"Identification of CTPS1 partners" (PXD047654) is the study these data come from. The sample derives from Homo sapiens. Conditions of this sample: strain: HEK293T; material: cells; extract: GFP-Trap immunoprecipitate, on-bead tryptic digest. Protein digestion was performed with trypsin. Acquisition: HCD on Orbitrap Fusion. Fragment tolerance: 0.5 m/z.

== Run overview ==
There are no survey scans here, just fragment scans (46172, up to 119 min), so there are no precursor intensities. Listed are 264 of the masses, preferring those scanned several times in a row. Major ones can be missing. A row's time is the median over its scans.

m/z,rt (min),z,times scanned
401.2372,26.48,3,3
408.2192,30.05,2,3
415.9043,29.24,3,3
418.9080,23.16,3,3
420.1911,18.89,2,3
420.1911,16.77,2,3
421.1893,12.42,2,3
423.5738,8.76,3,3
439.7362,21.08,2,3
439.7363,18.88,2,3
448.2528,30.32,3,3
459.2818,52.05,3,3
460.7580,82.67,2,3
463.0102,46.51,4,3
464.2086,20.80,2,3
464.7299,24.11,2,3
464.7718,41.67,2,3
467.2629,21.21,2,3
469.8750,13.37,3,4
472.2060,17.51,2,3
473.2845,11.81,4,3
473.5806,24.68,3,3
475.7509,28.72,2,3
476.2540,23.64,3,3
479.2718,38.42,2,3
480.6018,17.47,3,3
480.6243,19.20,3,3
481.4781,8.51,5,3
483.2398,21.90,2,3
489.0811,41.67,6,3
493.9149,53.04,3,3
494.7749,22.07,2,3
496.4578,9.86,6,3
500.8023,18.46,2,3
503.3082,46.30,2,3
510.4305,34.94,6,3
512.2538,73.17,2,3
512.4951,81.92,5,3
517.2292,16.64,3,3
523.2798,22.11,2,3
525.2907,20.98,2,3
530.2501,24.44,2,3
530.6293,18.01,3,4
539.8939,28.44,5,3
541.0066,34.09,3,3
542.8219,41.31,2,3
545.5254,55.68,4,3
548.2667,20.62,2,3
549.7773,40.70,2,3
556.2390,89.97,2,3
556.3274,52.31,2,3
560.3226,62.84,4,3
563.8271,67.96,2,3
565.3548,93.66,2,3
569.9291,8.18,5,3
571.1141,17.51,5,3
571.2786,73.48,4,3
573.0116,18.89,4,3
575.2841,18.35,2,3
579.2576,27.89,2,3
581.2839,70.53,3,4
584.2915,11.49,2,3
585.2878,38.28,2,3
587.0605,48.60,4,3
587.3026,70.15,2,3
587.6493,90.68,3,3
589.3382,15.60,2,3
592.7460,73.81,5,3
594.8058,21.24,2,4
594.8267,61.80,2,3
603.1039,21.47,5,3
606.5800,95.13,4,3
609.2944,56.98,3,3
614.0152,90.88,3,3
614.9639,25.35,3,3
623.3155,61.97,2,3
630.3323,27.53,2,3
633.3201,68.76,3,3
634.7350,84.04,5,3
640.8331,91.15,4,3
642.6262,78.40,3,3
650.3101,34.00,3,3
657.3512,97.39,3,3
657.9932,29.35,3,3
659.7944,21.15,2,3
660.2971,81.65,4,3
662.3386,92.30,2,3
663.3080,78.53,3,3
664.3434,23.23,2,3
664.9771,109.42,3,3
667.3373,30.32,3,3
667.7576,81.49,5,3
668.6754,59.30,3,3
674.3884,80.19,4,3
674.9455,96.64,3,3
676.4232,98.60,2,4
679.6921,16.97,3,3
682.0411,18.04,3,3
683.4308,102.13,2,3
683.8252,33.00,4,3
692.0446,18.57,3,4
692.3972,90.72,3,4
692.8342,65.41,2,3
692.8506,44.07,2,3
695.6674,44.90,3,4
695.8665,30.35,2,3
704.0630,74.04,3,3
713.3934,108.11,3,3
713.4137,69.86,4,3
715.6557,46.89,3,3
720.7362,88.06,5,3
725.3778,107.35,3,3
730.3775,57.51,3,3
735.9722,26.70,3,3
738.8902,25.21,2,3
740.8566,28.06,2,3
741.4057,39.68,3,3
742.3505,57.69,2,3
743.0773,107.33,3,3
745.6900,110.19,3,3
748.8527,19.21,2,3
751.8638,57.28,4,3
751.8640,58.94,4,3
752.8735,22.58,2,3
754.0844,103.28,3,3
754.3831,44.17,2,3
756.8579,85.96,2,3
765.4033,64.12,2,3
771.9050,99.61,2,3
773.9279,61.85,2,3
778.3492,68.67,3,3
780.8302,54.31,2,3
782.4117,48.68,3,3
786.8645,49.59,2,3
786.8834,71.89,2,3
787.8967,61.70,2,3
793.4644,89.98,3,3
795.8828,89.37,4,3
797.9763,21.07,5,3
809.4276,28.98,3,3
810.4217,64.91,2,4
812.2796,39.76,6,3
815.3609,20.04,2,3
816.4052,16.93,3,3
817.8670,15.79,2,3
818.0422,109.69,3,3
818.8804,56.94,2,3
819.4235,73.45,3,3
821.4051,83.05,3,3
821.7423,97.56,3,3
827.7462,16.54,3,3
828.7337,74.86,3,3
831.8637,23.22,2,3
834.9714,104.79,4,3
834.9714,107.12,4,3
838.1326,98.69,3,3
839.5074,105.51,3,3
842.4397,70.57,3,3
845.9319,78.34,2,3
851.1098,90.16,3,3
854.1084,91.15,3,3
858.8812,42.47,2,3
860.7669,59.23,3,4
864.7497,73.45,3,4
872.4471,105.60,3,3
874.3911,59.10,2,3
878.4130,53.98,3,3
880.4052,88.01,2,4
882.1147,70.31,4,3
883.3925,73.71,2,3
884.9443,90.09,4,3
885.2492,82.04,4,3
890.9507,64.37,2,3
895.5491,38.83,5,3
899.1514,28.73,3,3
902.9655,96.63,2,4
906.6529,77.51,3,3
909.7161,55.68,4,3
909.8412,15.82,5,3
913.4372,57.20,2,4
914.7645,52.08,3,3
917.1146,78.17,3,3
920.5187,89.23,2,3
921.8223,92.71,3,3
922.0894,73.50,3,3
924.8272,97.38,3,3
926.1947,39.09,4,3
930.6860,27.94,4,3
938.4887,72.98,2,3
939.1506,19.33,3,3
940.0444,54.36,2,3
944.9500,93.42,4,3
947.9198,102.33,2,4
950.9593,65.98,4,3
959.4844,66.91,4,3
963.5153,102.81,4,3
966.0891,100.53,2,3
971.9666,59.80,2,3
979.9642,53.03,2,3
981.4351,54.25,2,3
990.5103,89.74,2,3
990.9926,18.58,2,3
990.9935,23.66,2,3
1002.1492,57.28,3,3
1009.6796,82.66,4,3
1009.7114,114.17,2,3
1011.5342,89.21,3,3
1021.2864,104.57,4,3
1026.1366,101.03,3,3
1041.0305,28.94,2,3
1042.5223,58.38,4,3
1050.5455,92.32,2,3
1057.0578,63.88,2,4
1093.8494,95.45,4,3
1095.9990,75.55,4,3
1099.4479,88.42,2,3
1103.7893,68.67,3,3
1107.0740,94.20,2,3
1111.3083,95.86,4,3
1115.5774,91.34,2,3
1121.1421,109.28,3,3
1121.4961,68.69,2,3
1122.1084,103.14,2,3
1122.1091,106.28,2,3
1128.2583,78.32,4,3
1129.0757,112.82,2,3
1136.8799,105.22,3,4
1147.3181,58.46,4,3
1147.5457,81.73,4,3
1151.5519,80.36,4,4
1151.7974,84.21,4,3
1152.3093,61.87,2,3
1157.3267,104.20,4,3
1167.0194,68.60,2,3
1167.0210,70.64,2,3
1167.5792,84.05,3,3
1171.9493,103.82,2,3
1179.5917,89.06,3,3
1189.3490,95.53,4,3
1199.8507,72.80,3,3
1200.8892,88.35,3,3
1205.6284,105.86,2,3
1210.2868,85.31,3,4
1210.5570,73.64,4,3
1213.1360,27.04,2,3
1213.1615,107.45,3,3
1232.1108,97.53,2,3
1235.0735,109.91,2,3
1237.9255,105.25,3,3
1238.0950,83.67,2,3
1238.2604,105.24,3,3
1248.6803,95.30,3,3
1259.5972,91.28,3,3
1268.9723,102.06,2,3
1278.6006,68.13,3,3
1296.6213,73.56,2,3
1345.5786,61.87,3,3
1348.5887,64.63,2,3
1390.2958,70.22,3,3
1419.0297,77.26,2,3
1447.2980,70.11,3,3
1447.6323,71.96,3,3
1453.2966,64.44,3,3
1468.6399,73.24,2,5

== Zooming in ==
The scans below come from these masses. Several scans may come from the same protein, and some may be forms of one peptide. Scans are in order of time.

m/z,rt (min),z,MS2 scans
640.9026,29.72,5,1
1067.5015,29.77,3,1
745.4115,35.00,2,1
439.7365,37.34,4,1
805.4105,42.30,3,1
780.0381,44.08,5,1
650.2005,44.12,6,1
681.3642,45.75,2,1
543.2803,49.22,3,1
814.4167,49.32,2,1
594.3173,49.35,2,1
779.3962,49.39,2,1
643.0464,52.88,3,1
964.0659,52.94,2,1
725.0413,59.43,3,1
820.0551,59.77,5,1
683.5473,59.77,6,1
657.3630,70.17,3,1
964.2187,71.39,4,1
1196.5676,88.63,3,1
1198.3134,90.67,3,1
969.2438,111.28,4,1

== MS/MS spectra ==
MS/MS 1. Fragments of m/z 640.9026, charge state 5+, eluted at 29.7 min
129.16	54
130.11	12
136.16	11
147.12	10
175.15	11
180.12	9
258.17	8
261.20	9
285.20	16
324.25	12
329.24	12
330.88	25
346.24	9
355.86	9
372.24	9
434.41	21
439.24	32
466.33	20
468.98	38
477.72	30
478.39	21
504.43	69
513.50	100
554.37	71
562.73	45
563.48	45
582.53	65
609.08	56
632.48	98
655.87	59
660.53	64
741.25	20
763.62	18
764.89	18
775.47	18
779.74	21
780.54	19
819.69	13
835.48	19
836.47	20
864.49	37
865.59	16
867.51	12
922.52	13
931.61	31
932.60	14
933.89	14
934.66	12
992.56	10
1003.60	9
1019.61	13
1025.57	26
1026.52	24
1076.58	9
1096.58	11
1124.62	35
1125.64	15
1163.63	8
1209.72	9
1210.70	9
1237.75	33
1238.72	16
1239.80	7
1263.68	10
Matched peaks:
- y(1), 175.15
- y(3), 329.24
- y(5), 554.37
- y(6)^2, 346.24
- y(8), 835.48
- y(9), 922.52
- y(10), 1019.61
- y(11), 1076.58
- y(12), 1163.63
- y(12)^2, 582.53
- y(15)^2, 763.62
- y(18)^2, 933.89
- b(7), 867.51
- b(7)^2, 434.41
- b(8)^2, 477.72
- b(9), 1025.57
- b(9)^2, 513.50
- b(10), 1124.62
- b(10)^2, 562.73
- b(11), 1237.75
- y(4)-H2O, 439.24
- a(4), 466.33
- a(10), 1096.58
- a(11), 1209.72
- b(10) 13C, 1125.64
- b(11) 13C, 1238.72
Suggested sequence: AHREMLESAVLPPEDM(ox)SQSGPSGSHPQGPR (prob. 99%)
From: Ribosomal RNA processing protein 1 homolog B (RRP1B, Q14684)

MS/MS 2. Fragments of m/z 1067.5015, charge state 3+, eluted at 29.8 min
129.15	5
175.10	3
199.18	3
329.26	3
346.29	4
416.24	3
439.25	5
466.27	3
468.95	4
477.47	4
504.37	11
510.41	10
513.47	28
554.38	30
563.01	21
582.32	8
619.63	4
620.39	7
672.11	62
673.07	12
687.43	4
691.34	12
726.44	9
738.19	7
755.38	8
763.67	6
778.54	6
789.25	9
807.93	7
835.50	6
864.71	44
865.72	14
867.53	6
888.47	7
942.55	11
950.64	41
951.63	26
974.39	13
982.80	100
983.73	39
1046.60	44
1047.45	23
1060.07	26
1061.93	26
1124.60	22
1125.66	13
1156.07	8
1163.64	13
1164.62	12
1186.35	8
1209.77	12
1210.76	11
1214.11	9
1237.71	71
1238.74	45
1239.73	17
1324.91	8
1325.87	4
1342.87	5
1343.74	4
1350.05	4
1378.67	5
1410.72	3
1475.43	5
Same neutral mass as scan 1, at another charge and at about the same time. Recurring here: scan 1's y(1), y(3), y(5), y(6)^2, y(8), y(12), y(12)^2 and y(15)^2.
Matched peaks:
- y(1), 175.10
- y(3), 329.26
- y(5), 554.38
- y(6), 691.34
- y(6)^2, 346.29
- y(7), 778.54
- y(8), 835.50
- y(10)^2, 510.41
- y(12), 1163.64
- y(12)^2, 582.32
- y(14), 1378.67
- y(15)^2, 763.67
- y(19)^2, 982.80
- y(21)^3, 726.44
- b(7), 867.53
- b(9)^2, 513.47
- b(10), 1124.60
- b(10)^2, 563.01
- b(11), 1237.71
- y(4)-H2O, 439.25
- a(4), 466.27
- a(11), 1209.77
- parent-H2O^3, 1061.93
- b(10) 13C, 1125.66
- b(11) 13C, 1238.74
Suggested sequence: AHREMLESAVLPPEDM(ox)SQSGPSGSHPQGPR (prob. 99%)
From: Ribosomal RNA processing protein 1 homolog B (RRP1B, Q14684)

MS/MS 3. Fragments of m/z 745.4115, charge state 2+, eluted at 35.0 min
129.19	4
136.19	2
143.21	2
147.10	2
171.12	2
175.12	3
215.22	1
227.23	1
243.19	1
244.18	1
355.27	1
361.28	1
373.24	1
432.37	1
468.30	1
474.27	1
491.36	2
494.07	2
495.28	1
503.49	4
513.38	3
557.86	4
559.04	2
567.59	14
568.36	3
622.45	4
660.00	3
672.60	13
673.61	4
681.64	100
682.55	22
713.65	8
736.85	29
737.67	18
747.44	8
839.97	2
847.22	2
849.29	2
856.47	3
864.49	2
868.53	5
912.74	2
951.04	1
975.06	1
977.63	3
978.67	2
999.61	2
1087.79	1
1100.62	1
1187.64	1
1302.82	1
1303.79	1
Matched peaks:
- y(4), 491.36
- y(5), 622.45
- y(7), 864.49
- y(8), 977.63
- y(9)^2, 567.59
- b(5), 513.38
- b(8), 868.53
- b(9), 999.61
- b(10), 1100.62
- b(11), 1187.64
- b(12)^2, 672.60
- y(1)-H2O, 129.19
- a(2), 143.21
- y(8) 13C, 978.67
Suggested sequence: AVADRLLEMTSRK (prob. 99%)
From: Ribosomal RNA processing protein 1 homolog B (RRP1B, Q14684)

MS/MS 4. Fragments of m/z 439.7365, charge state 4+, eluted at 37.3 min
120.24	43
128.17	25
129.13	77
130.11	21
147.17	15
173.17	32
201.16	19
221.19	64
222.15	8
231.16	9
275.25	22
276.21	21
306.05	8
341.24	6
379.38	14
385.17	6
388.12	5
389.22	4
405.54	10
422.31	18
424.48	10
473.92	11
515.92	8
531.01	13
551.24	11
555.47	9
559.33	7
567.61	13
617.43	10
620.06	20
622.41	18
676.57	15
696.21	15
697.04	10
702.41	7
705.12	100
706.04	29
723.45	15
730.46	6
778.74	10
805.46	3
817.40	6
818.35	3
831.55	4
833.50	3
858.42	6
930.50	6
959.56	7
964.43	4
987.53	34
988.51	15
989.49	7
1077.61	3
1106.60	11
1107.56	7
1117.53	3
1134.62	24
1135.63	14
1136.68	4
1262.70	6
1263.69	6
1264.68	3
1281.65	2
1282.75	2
Matched peaks:
- y(1), 147.17
- y(2), 275.25
- y(3), 422.31
- y(4), 551.24
- y(5), 622.41
- y(6), 723.45
- y(10)^2, 620.06
- y(11)^2, 676.57
- y(12)^2, 705.12
- y(13)^2, 778.74
- b(2), 201.16
- b(10), 1134.62
- b(14)^2, 805.46
- y(1)-H2O, 129.13
- a(2), 173.17
- y(9)-H2O or a(10), 1106.60
- imm(F), 120.24
- b(10) 13C, 1135.63
Suggested sequence: VTFGLNRNMTAEFKK (prob. 99%)
From: Ribosomal RNA processing protein 1 homolog B (RRP1B, Q14684)

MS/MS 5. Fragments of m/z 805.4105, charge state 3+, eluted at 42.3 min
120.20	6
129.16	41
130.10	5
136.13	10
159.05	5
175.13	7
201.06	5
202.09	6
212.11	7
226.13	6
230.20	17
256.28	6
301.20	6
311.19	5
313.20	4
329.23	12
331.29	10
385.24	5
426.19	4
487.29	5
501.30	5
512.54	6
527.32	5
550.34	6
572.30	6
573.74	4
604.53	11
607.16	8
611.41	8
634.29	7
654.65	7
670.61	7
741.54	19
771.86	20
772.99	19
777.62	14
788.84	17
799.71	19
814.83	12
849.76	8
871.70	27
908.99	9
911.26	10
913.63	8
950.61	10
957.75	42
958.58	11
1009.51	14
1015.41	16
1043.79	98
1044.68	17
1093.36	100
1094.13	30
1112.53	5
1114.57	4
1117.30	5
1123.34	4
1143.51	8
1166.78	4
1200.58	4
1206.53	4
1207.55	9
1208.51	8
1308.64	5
Matched peaks:
- y(1), 175.13
- y(2), 331.29
- y(9)^2, 550.34
- y(10)^2, 607.16
- y(14)^2, 814.83
- y(15)^2, 871.70
- y(17)^2, 957.75
- y(18)^2, 1015.41
- y(19)^2, 1043.79
- y(20)^2, 1093.36
- b(2), 230.20
- b(3), 329.23
- b(5), 501.30
- y(2)-H2O, 313.20
- b(2)-H2O, 212.11
- b(3)-H2O, 311.19
- a(2), 202.09
- a(3), 301.20
- y(6)-H2O or b(21)-H2O^3, 741.54
- parent-H2O^3, 799.71
Suggested sequence: TKVGDGDLSAEEIPENEVSLRR (prob. 99%)
From: Ribosomal RNA processing protein 1 homolog B (RRP1B, Q14684)

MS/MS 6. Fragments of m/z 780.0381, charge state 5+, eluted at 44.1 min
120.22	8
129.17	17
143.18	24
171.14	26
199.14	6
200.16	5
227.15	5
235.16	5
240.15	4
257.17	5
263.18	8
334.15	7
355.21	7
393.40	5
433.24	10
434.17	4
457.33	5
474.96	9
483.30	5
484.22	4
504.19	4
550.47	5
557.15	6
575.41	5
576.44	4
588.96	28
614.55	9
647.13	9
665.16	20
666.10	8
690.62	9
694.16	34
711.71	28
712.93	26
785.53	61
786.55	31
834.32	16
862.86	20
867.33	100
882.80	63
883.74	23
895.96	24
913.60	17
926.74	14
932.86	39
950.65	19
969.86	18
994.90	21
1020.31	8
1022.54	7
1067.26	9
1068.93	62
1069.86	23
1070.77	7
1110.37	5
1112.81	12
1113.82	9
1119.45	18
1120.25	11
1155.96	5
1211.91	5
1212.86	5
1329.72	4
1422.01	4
Matched peaks:
- y(5), 575.41
- y(7), 785.53
- y(7)^2, 393.40
- y(8), 913.60
- y(10), 1112.81
- y(11), 1211.91
- y(13), 1422.01
- y(13)^2, 711.71
- y(16)^2, 834.32
- y(17)^2, 882.80
- y(19)^2, 969.86
- y(19)^3, 647.13
- y(20)^2, 1020.31
- y(21)^2, 1068.93
- y(22)^2, 1119.45
- y(29)^3, 994.90
- b(2), 171.14
- b(4), 433.24
- b(20)^2, 1067.26
- b(26)^3, 895.96
- y(3)-H2O, 355.21
- y(22)-H2O^2, 1110.37
- a(2), 143.18
- imm(F), 120.22
- y(7) 13C, 786.55
- y(10) 13C, 1113.82
Suggested sequence: VAFDPEQKPLHGVLKTPTSSPASSPLVAKKPLTTTPR (prob. 90%)
From: Ribosomal RNA processing protein 1 homolog B (RRP1B, Q14684)

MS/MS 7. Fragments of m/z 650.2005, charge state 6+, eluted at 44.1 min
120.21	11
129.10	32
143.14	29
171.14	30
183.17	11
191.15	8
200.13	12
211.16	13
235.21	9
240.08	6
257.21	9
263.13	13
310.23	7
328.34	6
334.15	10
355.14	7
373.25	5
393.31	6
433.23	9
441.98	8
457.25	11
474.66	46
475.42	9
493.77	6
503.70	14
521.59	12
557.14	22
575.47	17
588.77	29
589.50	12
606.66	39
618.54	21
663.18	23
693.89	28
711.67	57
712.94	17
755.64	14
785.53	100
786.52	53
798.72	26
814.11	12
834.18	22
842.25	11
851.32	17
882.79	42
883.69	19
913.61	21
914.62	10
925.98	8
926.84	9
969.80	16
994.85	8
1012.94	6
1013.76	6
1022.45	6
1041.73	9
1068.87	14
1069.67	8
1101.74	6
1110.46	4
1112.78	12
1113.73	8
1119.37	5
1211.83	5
Same neutral mass as scan 6, in a different charge state and at about the same time. Recurring here: that scan's y(11), y(13)^2, y(16)^2, y(17)^2, y(19)^2, y(21)^2, y(22)^2 and y(29)^3.
Matched peaks:
- y(3), 373.25
- y(5), 575.47
- y(7), 785.53
- y(7)^2, 393.31
- y(8), 913.61
- y(9), 1041.73
- y(9)^2, 521.59
- y(10), 1112.78
- y(10)^2, 557.14
- y(11), 1211.83
- y(11)^2, 606.66
- y(12)^2, 663.18
- y(13)^2, 711.67
- y(15)^2, 798.72
- y(16)^2, 834.18
- y(17)^2, 882.79
- y(18)^2, 925.98
- y(19)^2, 969.80
- y(21)^2, 1068.87
- y(21)^3, 712.94
- y(22)^2, 1119.37
- y(29)^3, 994.85
- b(2), 171.14
- b(4), 433.23
- a(2), 143.14
- y(4)-NH3 or y(8)^2, 457.25
- imm(F), 120.21
- y(7) 13C, 786.52
- y(8) 13C, 914.62
- y(10) 13C, 1113.73
Suggested sequence: VAFDPEQKPLHGVLKTPTSSPASSPLVAKKPLTTTPR (prob. 99%)
From: Ribosomal RNA processing protein 1 homolog B (RRP1B, Q14684)

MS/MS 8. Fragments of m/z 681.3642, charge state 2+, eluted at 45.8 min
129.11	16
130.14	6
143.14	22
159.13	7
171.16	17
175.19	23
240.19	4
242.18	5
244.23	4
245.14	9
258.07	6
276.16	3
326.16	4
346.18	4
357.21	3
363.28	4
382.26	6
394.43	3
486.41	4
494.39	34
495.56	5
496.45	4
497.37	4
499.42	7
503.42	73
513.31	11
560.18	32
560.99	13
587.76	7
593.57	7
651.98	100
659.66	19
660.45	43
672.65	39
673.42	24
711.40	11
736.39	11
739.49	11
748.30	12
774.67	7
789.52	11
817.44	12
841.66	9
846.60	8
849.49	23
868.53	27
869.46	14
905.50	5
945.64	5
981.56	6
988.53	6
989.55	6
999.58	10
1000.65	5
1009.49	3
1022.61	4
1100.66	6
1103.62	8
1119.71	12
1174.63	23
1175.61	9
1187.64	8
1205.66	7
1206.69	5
Against scan 3, this peptide measures about 128.09 Da lighter. Recurring here: that scan's b(5), b(8), b(9), b(10) and b(11). Moved by the same mass, divided by the ion's charge: that scan's y(4) to 363.28 (y(3) here), y(5) to 494.39 (y(4) here), y(7) to 736.39 (y(6) here), y(8) to 849.49 (y(7) here), y(9)^2 to 503.42 (y(8)^2 here).
Matched peaks:
- y(1), 175.19
- y(3), 363.28
- y(4), 494.39
- y(6), 736.39
- y(7), 849.49
- y(8)^2, 503.42
- b(2), 171.16
- b(3), 242.18
- b(4), 357.21
- b(5), 513.31
- b(7), 739.49
- b(8), 868.53
- b(9), 999.58
- b(10), 1100.66
- b(11), 1187.64
- y(2)-H2O, 244.23
- y(2)-NH3, 245.14
- y(3)-NH3, 346.18
- y(8)-NH3, 988.53
- y(9)-NH3, 1103.62
- y(10)-NH3, 1174.63
- b(9)-H2O, 981.56
- a(2), 143.14
- parent-H2O^2, 672.65
- y(4) 13C, 495.56
- b(8) 13C, 869.46
- b(9) 13C, 1000.65
- y(10)-NH3 13C, 1175.61
Suggested sequence: AVADRLLEMTSR (prob. 99%)
From: Ribosomal RNA processing protein 1 homolog B (RRP1B, Q14684)

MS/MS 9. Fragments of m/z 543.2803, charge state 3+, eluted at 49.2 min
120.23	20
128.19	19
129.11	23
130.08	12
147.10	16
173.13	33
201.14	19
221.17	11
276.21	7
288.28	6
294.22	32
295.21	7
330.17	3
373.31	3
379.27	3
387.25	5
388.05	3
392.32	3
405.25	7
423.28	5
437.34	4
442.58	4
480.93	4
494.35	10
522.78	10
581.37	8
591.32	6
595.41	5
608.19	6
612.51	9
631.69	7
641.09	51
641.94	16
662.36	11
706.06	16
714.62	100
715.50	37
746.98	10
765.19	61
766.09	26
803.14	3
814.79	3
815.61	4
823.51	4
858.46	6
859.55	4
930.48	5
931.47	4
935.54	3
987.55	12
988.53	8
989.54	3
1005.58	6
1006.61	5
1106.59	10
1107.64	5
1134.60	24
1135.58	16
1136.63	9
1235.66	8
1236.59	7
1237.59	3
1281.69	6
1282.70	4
Relative to scan 4, the neutral mass is about 128.10 Da lighter. Shared peaks include scan 4's b(2), b(10) and y(1). Shifted by that mass, divided by the ion's charge: that scan's y(3) to 294.22 (y(2) here), y(4) to 423.28 (y(3) here), y(5) to 494.35 (y(4) here), y(6) to 595.41 (y(5) here), y(11)^2 to 612.51 (y(10)^2 here).
Matched peaks:
- y(1), 147.10
- y(2), 294.22
- y(3), 423.28
- y(4), 494.35
- y(5), 595.41
- y(10)^2, 612.51
- y(11)^2, 641.09
- y(12)^2, 714.62
- y(13)^2, 765.19
- b(2), 201.14
- b(10), 1134.60
- y(1)-H2O, 129.11
- y(2)-H2O, 276.21
- b(3)-H2O, 330.17
- b(4)-H2O, 387.25
- a(2), 173.13
- a(10), 1106.59
- imm(F), 120.23
- b(10) 13C, 1135.58
Suggested sequence: VTFGLNRNMTAEFK (prob. 99%)
From: Ribosomal RNA processing protein 1 homolog B (RRP1B, Q14684)

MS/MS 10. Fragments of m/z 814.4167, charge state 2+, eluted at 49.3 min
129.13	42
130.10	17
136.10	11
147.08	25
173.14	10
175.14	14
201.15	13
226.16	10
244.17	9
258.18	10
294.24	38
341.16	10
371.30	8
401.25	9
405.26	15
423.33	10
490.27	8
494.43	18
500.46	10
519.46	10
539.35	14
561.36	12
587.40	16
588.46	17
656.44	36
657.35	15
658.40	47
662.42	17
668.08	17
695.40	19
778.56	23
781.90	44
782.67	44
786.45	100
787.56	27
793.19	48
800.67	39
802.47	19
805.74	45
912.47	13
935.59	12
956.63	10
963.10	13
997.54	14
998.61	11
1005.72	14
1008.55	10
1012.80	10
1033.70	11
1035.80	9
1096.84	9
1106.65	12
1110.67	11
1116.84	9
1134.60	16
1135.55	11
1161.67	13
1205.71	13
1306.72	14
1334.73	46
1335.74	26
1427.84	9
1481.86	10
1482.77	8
The same neutral mass as scan 9, at another charge and at about the same time. Recurring here: that scan's b(2), b(10), y(1), y(2), y(3) and y(4).
Matched peaks:
- y(1), 147.08
- y(2), 294.24
- y(3), 423.33
- y(4), 494.43
- y(9), 1110.67
- y(12), 1427.84
- b(2), 201.15
- b(4), 405.26
- b(9), 1033.70
- b(10), 1134.60
- b(11), 1205.71
- b(12), 1334.73
- b(12)^2, 668.08
- b(13), 1481.86
- y(1)-H2O, 129.13
- b(5)-H2O, 500.46
- a(2), 173.14
- a(10), 1106.65
- a(12), 1306.72
- parent-H2O^2, 805.74
- b(10) 13C, 1135.55
- b(12) 13C, 1335.74
- b(13) 13C, 1482.77
Suggested sequence: VTFGLNRNMTAEFK (prob. 99%)
From: Ribosomal RNA processing protein 1 homolog B (RRP1B, Q14684)

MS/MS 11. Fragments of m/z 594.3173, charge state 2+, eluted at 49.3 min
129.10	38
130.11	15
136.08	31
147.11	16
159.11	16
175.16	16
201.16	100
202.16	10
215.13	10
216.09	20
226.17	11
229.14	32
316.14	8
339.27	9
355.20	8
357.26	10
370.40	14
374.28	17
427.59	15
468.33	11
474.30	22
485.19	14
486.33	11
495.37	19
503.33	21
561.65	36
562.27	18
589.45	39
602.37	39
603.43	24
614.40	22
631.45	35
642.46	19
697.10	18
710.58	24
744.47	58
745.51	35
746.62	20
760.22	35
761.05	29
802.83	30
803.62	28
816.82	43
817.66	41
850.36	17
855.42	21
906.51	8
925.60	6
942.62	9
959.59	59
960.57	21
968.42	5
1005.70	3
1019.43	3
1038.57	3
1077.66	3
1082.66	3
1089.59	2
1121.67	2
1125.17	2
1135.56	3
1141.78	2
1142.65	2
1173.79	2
Matched peaks:
- y(1), 147.11
- y(3), 374.28
- y(4), 503.33
- y(5), 631.45
- y(6), 744.47
- y(8), 959.59
- b(2), 229.14
- b(3), 316.14
- y(1)-H2O, 129.10
- y(3)-NH3, 357.26
- y(5)-NH3, 614.40
- y(8)-NH3, 942.62
- a(2), 201.16
- y(6) 13C, 745.51
- y(8) 13C, 960.57
Suggested sequence: DLSQLQENLK (prob. 98%)
From: Cell division cycle and apoptosis regulator protein 1 (CCAR1, Q8IX12)

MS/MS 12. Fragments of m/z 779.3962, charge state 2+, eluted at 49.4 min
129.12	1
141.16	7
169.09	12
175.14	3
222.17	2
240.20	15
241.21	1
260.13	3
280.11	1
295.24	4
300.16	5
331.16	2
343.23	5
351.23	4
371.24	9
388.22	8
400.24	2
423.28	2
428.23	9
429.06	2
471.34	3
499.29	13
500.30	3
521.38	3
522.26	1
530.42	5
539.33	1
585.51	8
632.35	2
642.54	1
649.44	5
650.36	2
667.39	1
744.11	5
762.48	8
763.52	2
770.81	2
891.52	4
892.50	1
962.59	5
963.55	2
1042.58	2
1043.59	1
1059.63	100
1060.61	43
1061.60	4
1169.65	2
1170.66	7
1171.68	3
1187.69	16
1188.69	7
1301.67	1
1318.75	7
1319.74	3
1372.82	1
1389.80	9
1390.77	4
Matched peaks:
- y(1), 175.14
- y(4), 521.38
- y(6), 762.48
- y(8), 962.59
- y(9), 1059.63
- y(9)^2, 530.42
- y(10), 1187.69
- y(11), 1318.75
- y(12), 1389.80
- y(13)^2, 744.11
- b(2), 169.09
- b(3), 240.20
- b(4), 371.24
- b(5), 499.29
- b(7), 667.39
- y(9)-NH3, 1042.58
- y(10)-H2O, 1169.65
- y(10)-NH3, 1170.66
- y(10)-H2O^2, 585.51
- b(3)-H2O, 222.17
- a(2), 141.16
- a(4), 343.23
- a(5), 471.34
- b(5) 13C, 500.30
- y(4) 13C, 522.26
- y(6) 13C, 763.52
- y(8) 13C, 963.55
- y(9)-NH3 13C, 1043.59
- y(9) 13C, 1060.61
- y(10)-NH3 13C, 1171.68
- y(10) 13C, 1188.69
- y(11) 13C, 1319.74
- y(12) 13C, 1390.77
Suggested sequence: APAMQPAEIQFAQR (prob. 99%)
From: Ribosomal RNA processing protein 1 homolog B (RRP1B, Q14684)

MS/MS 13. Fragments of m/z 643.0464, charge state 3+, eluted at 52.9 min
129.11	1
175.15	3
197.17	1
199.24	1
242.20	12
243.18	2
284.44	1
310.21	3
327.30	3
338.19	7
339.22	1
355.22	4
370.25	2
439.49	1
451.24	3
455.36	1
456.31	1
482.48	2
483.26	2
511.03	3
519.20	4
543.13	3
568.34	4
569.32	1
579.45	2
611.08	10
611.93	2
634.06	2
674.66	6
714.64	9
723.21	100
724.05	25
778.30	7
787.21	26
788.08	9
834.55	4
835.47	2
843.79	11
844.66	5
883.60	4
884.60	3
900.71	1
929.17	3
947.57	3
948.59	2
Matched peaks:
- y(1), 175.15
- y(5), 568.34
- y(12)^2, 674.66
- y(13)^2, 723.21
- y(13)^3, 482.48
- y(14)^2, 787.21
- y(15)^2, 843.79
- b(2), 129.11
- b(3), 242.20
- b(4), 355.22
- y(15)-H2O^2, 834.55
- a(4), 327.30
- y(5) 13C, 569.32
Suggested sequence: AGLLQPPVRIVSQPQPAR (prob. 90%)
From: Cell division cycle and apoptosis regulator protein 1 (CCAR1, Q8IX12)

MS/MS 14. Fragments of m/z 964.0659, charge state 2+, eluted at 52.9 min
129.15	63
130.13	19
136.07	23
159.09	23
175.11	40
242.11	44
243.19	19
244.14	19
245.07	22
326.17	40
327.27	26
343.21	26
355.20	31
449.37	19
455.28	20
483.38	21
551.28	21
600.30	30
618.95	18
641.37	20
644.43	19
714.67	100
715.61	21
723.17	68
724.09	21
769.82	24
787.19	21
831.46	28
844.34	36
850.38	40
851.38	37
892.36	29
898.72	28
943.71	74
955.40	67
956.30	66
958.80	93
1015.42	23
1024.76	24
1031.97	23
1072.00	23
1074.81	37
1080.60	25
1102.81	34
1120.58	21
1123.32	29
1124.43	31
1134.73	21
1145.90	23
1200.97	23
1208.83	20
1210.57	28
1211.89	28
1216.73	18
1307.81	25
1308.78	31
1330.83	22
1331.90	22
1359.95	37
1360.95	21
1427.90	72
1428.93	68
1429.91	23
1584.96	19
The same neutral mass as scan 13, at another charge and at about the same time. Shared peaks include scan 13's b(2), b(3), b(4), y(1), y(13)^2 and y(14)^2.
Matched peaks:
- y(1), 175.11
- y(3), 343.21
- y(13)^2, 723.17
- y(14)^2, 787.19
- b(2), 129.15
- b(3), 242.11
- b(4), 355.20
- b(5), 483.38
- b(13), 1359.95
- b(15), 1584.96
- y(3)-NH3, 326.17
- y(5)-NH3, 551.28
- y(10)-NH3, 1134.73
- y(12)-NH3, 1330.83
- a(5), 455.28
- parent-H2O^2, 955.40
- b(13) 13C, 1360.95
Suggested sequence: AGLLQPPVRIVSQPQPAR (prob. 90%)
From: Cell division cycle and apoptosis regulator protein 1 (CCAR1, Q8IX12)

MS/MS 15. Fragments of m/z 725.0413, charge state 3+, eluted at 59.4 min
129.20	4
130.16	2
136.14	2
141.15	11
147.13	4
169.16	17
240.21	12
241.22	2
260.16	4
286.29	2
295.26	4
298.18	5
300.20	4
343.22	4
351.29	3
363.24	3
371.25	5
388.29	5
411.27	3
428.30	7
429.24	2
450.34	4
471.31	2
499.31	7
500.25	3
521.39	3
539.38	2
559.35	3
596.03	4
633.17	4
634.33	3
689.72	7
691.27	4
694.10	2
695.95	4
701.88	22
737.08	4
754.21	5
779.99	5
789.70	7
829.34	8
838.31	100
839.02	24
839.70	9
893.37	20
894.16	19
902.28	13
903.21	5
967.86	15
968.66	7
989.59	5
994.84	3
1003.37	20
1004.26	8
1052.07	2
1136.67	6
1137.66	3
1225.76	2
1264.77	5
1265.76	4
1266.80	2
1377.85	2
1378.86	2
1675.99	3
Against scan 12, this peptide measures about 615.32 Da heavier. The peaks in common include scan 12's b(2), b(3), b(4) and b(5). Moved by the same mass, divided by the ion's charge: that scan's y(4) to 1136.67 (y(10) here), y(6) to 1377.85 (y(12) here), y(9)^2 to 838.31 (y(15)^2 here).
Matched peaks:
- y(1), 147.13
- y(3), 363.24
- y(4), 450.34
- y(5), 521.39
- y(9), 989.59
- y(10), 1136.67
- y(11), 1264.77
- y(11)^2, 633.17
- y(12), 1377.85
- y(12)^2, 689.72
- y(13)^2, 754.21
- y(14)^2, 789.70
- y(15)^2, 838.31
- y(16)^2, 902.28
- y(17)^2, 967.86
- y(18)^2, 1003.37
- b(2), 169.16
- b(3), 240.21
- b(4), 371.25
- b(5), 499.31
- y(1)-H2O, 129.20
- a(2), 141.15
- a(4), 343.22
- a(5), 471.31
- y(15)-H2O^2 or y(15)-NH3^2, 829.34
- y(16)-H2O^2 or y(16)-NH3^2, 893.37
- b(5) 13C, 500.25
- y(10) 13C, 1137.66
- y(11) 13C, 1265.76
- y(12) 13C, 1378.86
Suggested sequence: APAMQPAEIQFAQRLASSEK (prob. 99%)
From: Ribosomal RNA processing protein 1 homolog B (RRP1B, Q14684)

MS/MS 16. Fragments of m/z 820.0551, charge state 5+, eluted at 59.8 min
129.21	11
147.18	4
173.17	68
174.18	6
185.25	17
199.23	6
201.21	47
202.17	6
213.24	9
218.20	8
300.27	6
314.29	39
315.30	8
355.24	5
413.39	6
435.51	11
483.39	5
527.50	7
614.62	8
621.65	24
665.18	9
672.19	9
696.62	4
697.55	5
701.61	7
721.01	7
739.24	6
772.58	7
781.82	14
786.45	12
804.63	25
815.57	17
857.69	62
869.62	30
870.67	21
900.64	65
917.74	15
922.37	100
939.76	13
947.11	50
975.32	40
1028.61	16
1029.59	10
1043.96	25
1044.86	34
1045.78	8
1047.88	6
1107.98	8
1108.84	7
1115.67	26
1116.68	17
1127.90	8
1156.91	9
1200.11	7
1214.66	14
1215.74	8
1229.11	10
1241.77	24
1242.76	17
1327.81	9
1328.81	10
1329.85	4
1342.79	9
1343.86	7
Matched peaks:
- y(1), 147.18
- y(2), 218.20
- y(5), 527.50
- y(6), 614.62
- y(7), 701.61
- y(8), 772.58
- y(9), 869.62
- y(9)^2, 435.51
- y(13), 1241.77
- y(13)^2, 621.65
- y(14), 1342.79
- y(14)^2, 672.19
- y(21)^3, 696.62
- y(22)^3, 739.24
- y(36)^3, 1229.11
- b(2), 201.21
- b(3), 314.29
- y(1)-H2O, 129.21
- y(3)-NH3, 300.27
- b(5)-NH3, 483.39
- a(2), 173.17
- y(9) 13C, 870.67
- y(13) 13C, 1242.76
- y(14) 13C, 1343.86
Suggested sequence: SILVSPTGPSRVAFDPEQKPLHGVLKTPTSSPASSPLVAK (prob. 99%)
From: Ribosomal RNA processing protein 1 homolog B (RRP1B, Q14684)

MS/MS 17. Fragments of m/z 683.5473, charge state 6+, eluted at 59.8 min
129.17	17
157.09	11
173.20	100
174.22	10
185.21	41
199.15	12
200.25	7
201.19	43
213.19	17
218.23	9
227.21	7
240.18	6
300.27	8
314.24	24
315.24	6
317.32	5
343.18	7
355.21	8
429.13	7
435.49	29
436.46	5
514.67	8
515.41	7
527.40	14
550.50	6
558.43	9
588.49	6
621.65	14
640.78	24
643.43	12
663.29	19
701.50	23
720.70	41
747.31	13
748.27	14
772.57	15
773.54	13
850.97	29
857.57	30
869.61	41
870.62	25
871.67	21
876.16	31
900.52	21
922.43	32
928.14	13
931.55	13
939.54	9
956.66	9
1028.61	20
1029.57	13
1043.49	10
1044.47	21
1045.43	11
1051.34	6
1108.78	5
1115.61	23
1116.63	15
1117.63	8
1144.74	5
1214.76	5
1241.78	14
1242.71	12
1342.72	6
Same neutral mass as scan 16, in a different charge state and at about the same time. Shared peaks include scan 16's y(2), y(5), y(7), y(8), y(9), y(9)^2, y(13) and y(13)^2.
Matched peaks:
- y(2), 218.23
- y(3), 317.32
- y(5), 527.40
- y(7), 701.50
- y(8), 772.57
- y(9), 869.61
- y(9)^2, 435.49
- y(10), 956.66
- y(12), 1144.74
- y(13), 1241.78
- y(13)^2, 621.65
- y(21)^2, 1044.47
- y(25)^3, 857.57
- b(2), 201.19
- b(3), 314.24
- b(10), 939.54
- b(25)^3, 876.16
- y(1)-H2O, 129.17
- y(3)-NH3, 300.27
- a(2), 173.20
- y(9) 13C, 870.62
- y(13) 13C, 1242.71
Suggested sequence: SILVSPTGPSRVAFDPEQKPLHGVLKTPTSSPASSPLVAK (prob. 90%)
From: Ribosomal RNA processing protein 1 homolog B (RRP1B, Q14684)

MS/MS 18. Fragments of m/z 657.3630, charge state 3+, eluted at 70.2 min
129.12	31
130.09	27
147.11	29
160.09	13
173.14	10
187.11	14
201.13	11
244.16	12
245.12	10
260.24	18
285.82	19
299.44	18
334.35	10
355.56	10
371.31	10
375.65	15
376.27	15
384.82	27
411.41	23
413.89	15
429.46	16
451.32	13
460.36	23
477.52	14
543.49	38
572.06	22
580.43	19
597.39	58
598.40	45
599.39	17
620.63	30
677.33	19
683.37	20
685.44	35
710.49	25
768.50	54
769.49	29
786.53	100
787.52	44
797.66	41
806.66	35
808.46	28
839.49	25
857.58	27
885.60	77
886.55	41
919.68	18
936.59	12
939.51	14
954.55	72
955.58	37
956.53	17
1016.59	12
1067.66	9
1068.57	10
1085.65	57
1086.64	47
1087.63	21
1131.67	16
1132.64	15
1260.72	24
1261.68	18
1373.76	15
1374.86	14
Matched peaks:
- y(1), 147.11
- y(2), 260.24
- y(4), 460.36
- y(5), 597.39
- y(6), 710.49
- y(7), 839.49
- y(8), 954.55
- y(9), 1085.65
- y(9)^2, 543.49
- y(11)^3, 429.46
- b(3), 371.31
- b(6), 685.44
- b(7), 786.53
- b(8), 885.60
- b(9), 1016.59
- b(10), 1131.67
- b(11), 1260.72
- b(12), 1373.76
- b(14)^2, 806.66
- y(1)-H2O, 129.12
- y(8)-H2O, 936.59
- y(9)-NH3, 1068.57
- b(7)-H2O, 768.50
- b(14)-H2O^2, 797.66
- a(2), 187.11
- b(5)-H2O or y(5)-NH3, 580.43
- b(7) 13C, 787.52
- b(8) 13C, 886.55
- y(8) 13C, 955.58
- y(9) 13C, 1086.64
- b(11) 13C, 1261.68
- b(12) 13C, 1374.86
Suggested sequence: TIRNLSTVMDEIHTVLK (prob. 99%)
From: Cell division cycle and apoptosis regulator protein 1 (CCAR1, Q8IX12)

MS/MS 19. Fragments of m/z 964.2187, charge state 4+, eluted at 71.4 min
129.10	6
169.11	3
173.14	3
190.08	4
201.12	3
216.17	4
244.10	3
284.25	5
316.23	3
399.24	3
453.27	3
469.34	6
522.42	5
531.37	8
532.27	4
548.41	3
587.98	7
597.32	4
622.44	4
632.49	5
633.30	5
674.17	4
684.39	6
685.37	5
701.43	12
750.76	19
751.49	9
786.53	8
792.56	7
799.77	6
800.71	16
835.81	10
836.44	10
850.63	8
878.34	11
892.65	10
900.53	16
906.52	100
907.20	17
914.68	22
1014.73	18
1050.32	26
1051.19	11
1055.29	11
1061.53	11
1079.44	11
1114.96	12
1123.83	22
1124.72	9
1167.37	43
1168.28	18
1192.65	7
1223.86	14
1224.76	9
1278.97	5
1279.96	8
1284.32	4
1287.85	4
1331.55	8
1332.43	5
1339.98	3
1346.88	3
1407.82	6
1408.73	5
Matched peaks:
- y(2), 284.25
- y(4), 469.34
- y(5), 597.32
- y(6), 684.39
- y(7)^2, 399.24
- y(14)^2, 792.56
- y(15)^2, 835.81
- y(18)^2, 1014.73
- y(19)^2, 1050.32
- y(20)^2, 1123.83
- y(21)^2, 1167.37
- y(22)^2, 1223.86
- y(23)^2, 1287.85
- b(5), 632.49
- b(8)^2, 453.27
- b(10), 1079.44
- b(11), 1192.65
- b(13), 1407.82
- b(16)^2, 878.34
- y(1)-H2O, 129.10
- b(6)-H2O, 701.43
- b(10)-H2O, 1061.53
- y(16)^2 or y(8)-H2O, 892.65
- y(20)-H2O^2 or y(20)-NH3^2, 1114.96
- b(13) 13C, 1408.73
Suggested sequence: KFQDLSEGSSISQLSFAEDISADEDDQILSQGKHK with an M+1 precursor (prob. 98%)
From: Ribosomal RNA processing protein 1 homolog B (RRP1B, Q14684)

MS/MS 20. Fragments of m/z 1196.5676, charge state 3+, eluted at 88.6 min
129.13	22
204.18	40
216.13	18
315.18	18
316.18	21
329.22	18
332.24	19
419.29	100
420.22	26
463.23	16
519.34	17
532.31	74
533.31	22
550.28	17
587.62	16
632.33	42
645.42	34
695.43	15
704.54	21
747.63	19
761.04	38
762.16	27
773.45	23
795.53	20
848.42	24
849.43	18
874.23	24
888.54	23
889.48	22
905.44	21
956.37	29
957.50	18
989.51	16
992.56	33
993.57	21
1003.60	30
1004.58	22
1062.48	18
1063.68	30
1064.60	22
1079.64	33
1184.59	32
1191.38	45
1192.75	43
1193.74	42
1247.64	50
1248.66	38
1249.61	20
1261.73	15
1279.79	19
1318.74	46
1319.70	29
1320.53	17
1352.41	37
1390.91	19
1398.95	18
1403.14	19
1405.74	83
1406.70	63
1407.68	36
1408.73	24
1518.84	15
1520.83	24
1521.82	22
Matched peaks:
- y(2), 204.18
- y(3), 332.24
- y(4), 419.29
- y(5), 532.31
- y(6), 645.42
- y(7), 773.45
- y(8), 888.54
- y(9), 1003.60
- y(11), 1247.64
- y(12), 1318.74
- y(13), 1405.74
- y(14), 1518.84
- b(4), 519.34
- b(5), 632.33
- b(7), 848.42
- b(8), 905.44
- b(9), 992.56
- b(10), 1079.64
- b(11), 1192.75
- b(12), 1279.79
- b(13)^2, 704.54
- b(14), 1520.83
- b(14)^2, 761.04
- y(1)-H2O, 129.13
- y(3)-NH3, 315.18
- b(10)-NH3, 1062.48
- b(12)-H2O, 1261.73
- y(4) 13C, 420.22
- y(5) 13C, 533.31
- b(9) 13C, 993.57
- y(9) 13C, 1004.58
- y(11) 13C, 1248.66
- y(12) 13C, 1319.70
- y(13) 13C, 1406.70
- b(14) 13C, 1521.82
Suggested sequence: KFQDLSEGSSISQLSFAEDISADEDDQILSQGK (prob. 99%)
From: Ribosomal RNA processing protein 1 homolog B (RRP1B, Q14684)

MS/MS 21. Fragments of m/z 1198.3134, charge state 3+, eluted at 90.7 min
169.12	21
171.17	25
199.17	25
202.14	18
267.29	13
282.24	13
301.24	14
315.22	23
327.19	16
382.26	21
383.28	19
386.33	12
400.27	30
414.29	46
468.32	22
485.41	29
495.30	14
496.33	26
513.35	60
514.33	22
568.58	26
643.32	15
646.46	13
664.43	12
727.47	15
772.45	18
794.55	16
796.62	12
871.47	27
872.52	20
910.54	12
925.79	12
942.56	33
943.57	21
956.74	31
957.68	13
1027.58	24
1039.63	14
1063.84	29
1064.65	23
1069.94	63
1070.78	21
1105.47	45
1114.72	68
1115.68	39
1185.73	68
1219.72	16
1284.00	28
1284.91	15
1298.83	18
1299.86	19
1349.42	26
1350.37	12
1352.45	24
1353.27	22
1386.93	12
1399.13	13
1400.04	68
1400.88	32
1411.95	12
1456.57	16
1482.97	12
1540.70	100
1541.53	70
Matched peaks:
- y(5), 646.46
- y(9), 1114.72
- y(10), 1185.73
- y(11), 1298.83
- y(12), 1411.95
- y(13), 1482.97
- y(20)^2, 1069.94
- y(21)^2, 1105.47
- y(24)^2, 1284.00
- y(25)^2, 1349.42
- y(26)^2, 1400.04
- y(27)^2, 1456.57
- y(29)^2, 1540.70
- y(29)^3, 1027.58
- b(2), 199.17
- b(4), 400.27
- b(5), 513.35
- b(8), 794.55
- b(4)-H2O, 382.26
- b(5)-H2O, 495.30
- b(5)-NH3, 496.33
- b(7)-NH3, 664.43
- a(2), 171.17
- b(5) 13C, 514.33
- y(9) 13C, 1115.68
- y(11) 13C, 1299.86
Suggested sequence: VVSNLPAITMEEVAPVSVSDAALLAPEEIKEKNK with an M+1 precursor (prob. 90%)
From: U3 small nucleolar ribonucleoprotein protein MPP10 (MPHOSPH10, O00566)

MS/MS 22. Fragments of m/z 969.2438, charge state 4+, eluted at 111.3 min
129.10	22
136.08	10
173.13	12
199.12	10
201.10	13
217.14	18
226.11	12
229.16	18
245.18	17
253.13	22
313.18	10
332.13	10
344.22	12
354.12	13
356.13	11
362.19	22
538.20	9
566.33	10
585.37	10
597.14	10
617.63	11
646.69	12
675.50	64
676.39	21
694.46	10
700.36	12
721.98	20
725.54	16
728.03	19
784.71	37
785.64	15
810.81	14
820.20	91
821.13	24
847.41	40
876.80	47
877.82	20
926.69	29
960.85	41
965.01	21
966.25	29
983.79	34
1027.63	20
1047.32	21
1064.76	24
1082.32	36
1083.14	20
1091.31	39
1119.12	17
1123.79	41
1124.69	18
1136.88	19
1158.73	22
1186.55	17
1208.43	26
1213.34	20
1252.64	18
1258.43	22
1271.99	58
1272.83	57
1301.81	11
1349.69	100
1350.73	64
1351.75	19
Matched peaks:
- y(9), 1123.79
- y(10), 1252.64
- y(11), 1349.69
- b(2), 253.13
- b(3), 354.12
- b(5), 566.33
- b(6), 694.46
- b(11)^2, 597.14
- b(12)^2, 646.69
- b(14)^2, 784.71
- b(15)^2, 820.20
- b(16)^2, 876.80
- b(18)^2, 983.79
- b(20)^2, 1091.31
- b(20)^3, 728.03
- b(22)^2, 1213.34
- b(26)^3, 960.85
- y(1)-H2O, 129.10
- b(20)-H2O^2, 1082.32
- y(9) 13C, 1124.69
- y(11) 13C, 1350.73
Suggested sequence: DHTLVQTIARGVFEAIVDQSPFVPEETMEEQKTK with an M+1 precursor (prob. 90%); else DHTLVQTIARGVFEAIVDQSPFVPEETMEEQ(deam)KTK (prob. 5%)
From: Ribosomal RNA processing protein 1 homolog B (RRP1B, Q14684)

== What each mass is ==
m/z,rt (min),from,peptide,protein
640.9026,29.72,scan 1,AHREMLESAVLPPEDM(ox)SQSGPSGSHPQGPR,RRP1B
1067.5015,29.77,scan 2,AHREMLESAVLPPEDM(ox)SQSGPSGSHPQGPR,RRP1B
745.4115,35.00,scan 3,AVADRLLEMTSRK,RRP1B
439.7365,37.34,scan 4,VTFGLNRNMTAEFKK,RRP1B
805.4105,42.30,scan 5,TKVGDGDLSAEEIPENEVSLRR,RRP1B
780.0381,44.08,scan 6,VAFDPEQKPLHGVLKTPTSSPASSPLVAKKPLTTTPR,RRP1B
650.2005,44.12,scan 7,VAFDPEQKPLHGVLKTPTSSPASSPLVAKKPLTTTPR,RRP1B
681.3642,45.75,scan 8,AVADRLLEMTSR,RRP1B
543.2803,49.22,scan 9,VTFGLNRNMTAEFK,RRP1B
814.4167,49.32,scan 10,VTFGLNRNMTAEFK,RRP1B
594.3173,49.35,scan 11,DLSQLQENLK,CCAR1
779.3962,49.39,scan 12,APAMQPAEIQFAQR,RRP1B
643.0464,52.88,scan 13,AGLLQPPVRIVSQPQPAR,CCAR1
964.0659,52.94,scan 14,AGLLQPPVRIVSQPQPAR,CCAR1
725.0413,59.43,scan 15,APAMQPAEIQFAQRLASSEK,RRP1B
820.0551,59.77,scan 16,SILVSPTGPSRVAFDPEQKPLHGVLKTPTSSPASSPLVAK,RRP1B
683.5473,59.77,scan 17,SILVSPTGPSRVAFDPEQKPLHGVLKTPTSSPASSPLVAK,RRP1B
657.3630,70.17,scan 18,TIRNLSTVMDEIHTVLK,CCAR1
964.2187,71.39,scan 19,KFQDLSEGSSISQLSFAEDISADEDDQILSQGKHK with an M+1 precursor,RRP1B
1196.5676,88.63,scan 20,KFQDLSEGSSISQLSFAEDISADEDDQILSQGK,RRP1B
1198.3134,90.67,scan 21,VVSNLPAITMEEVAPVSVSDAALLAPEEIKEKNK with an M+1 precursor,MPHOSPH10
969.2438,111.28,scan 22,DHTLVQTIARGVFEAIVDQSPFVPEETMEEQKTK with an M+1 precursor,RRP1B

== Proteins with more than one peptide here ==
- Scans 1, 2, 3, 4, 5, 6, 7, 8, 9, 10, 12, 15, 16, 17, 19, 20 and 22: 13 peptides of Ribosomal RNA processing protein 1 homolog B (RRP1B, Q14684). These scans cover residues 2-21, 205-258, 302-314, 330-364, 482-511, 684-698 and 702-749 of its 758 residues.
- Scans 11, 13, 14 and 18: 3 peptides of Cell division cycle and apoptosis regulator protein 1 (CCAR1, Q8IX12). These scans cover residues 276-293, 1089-1098 and 1114-1130 of its 1150 residues.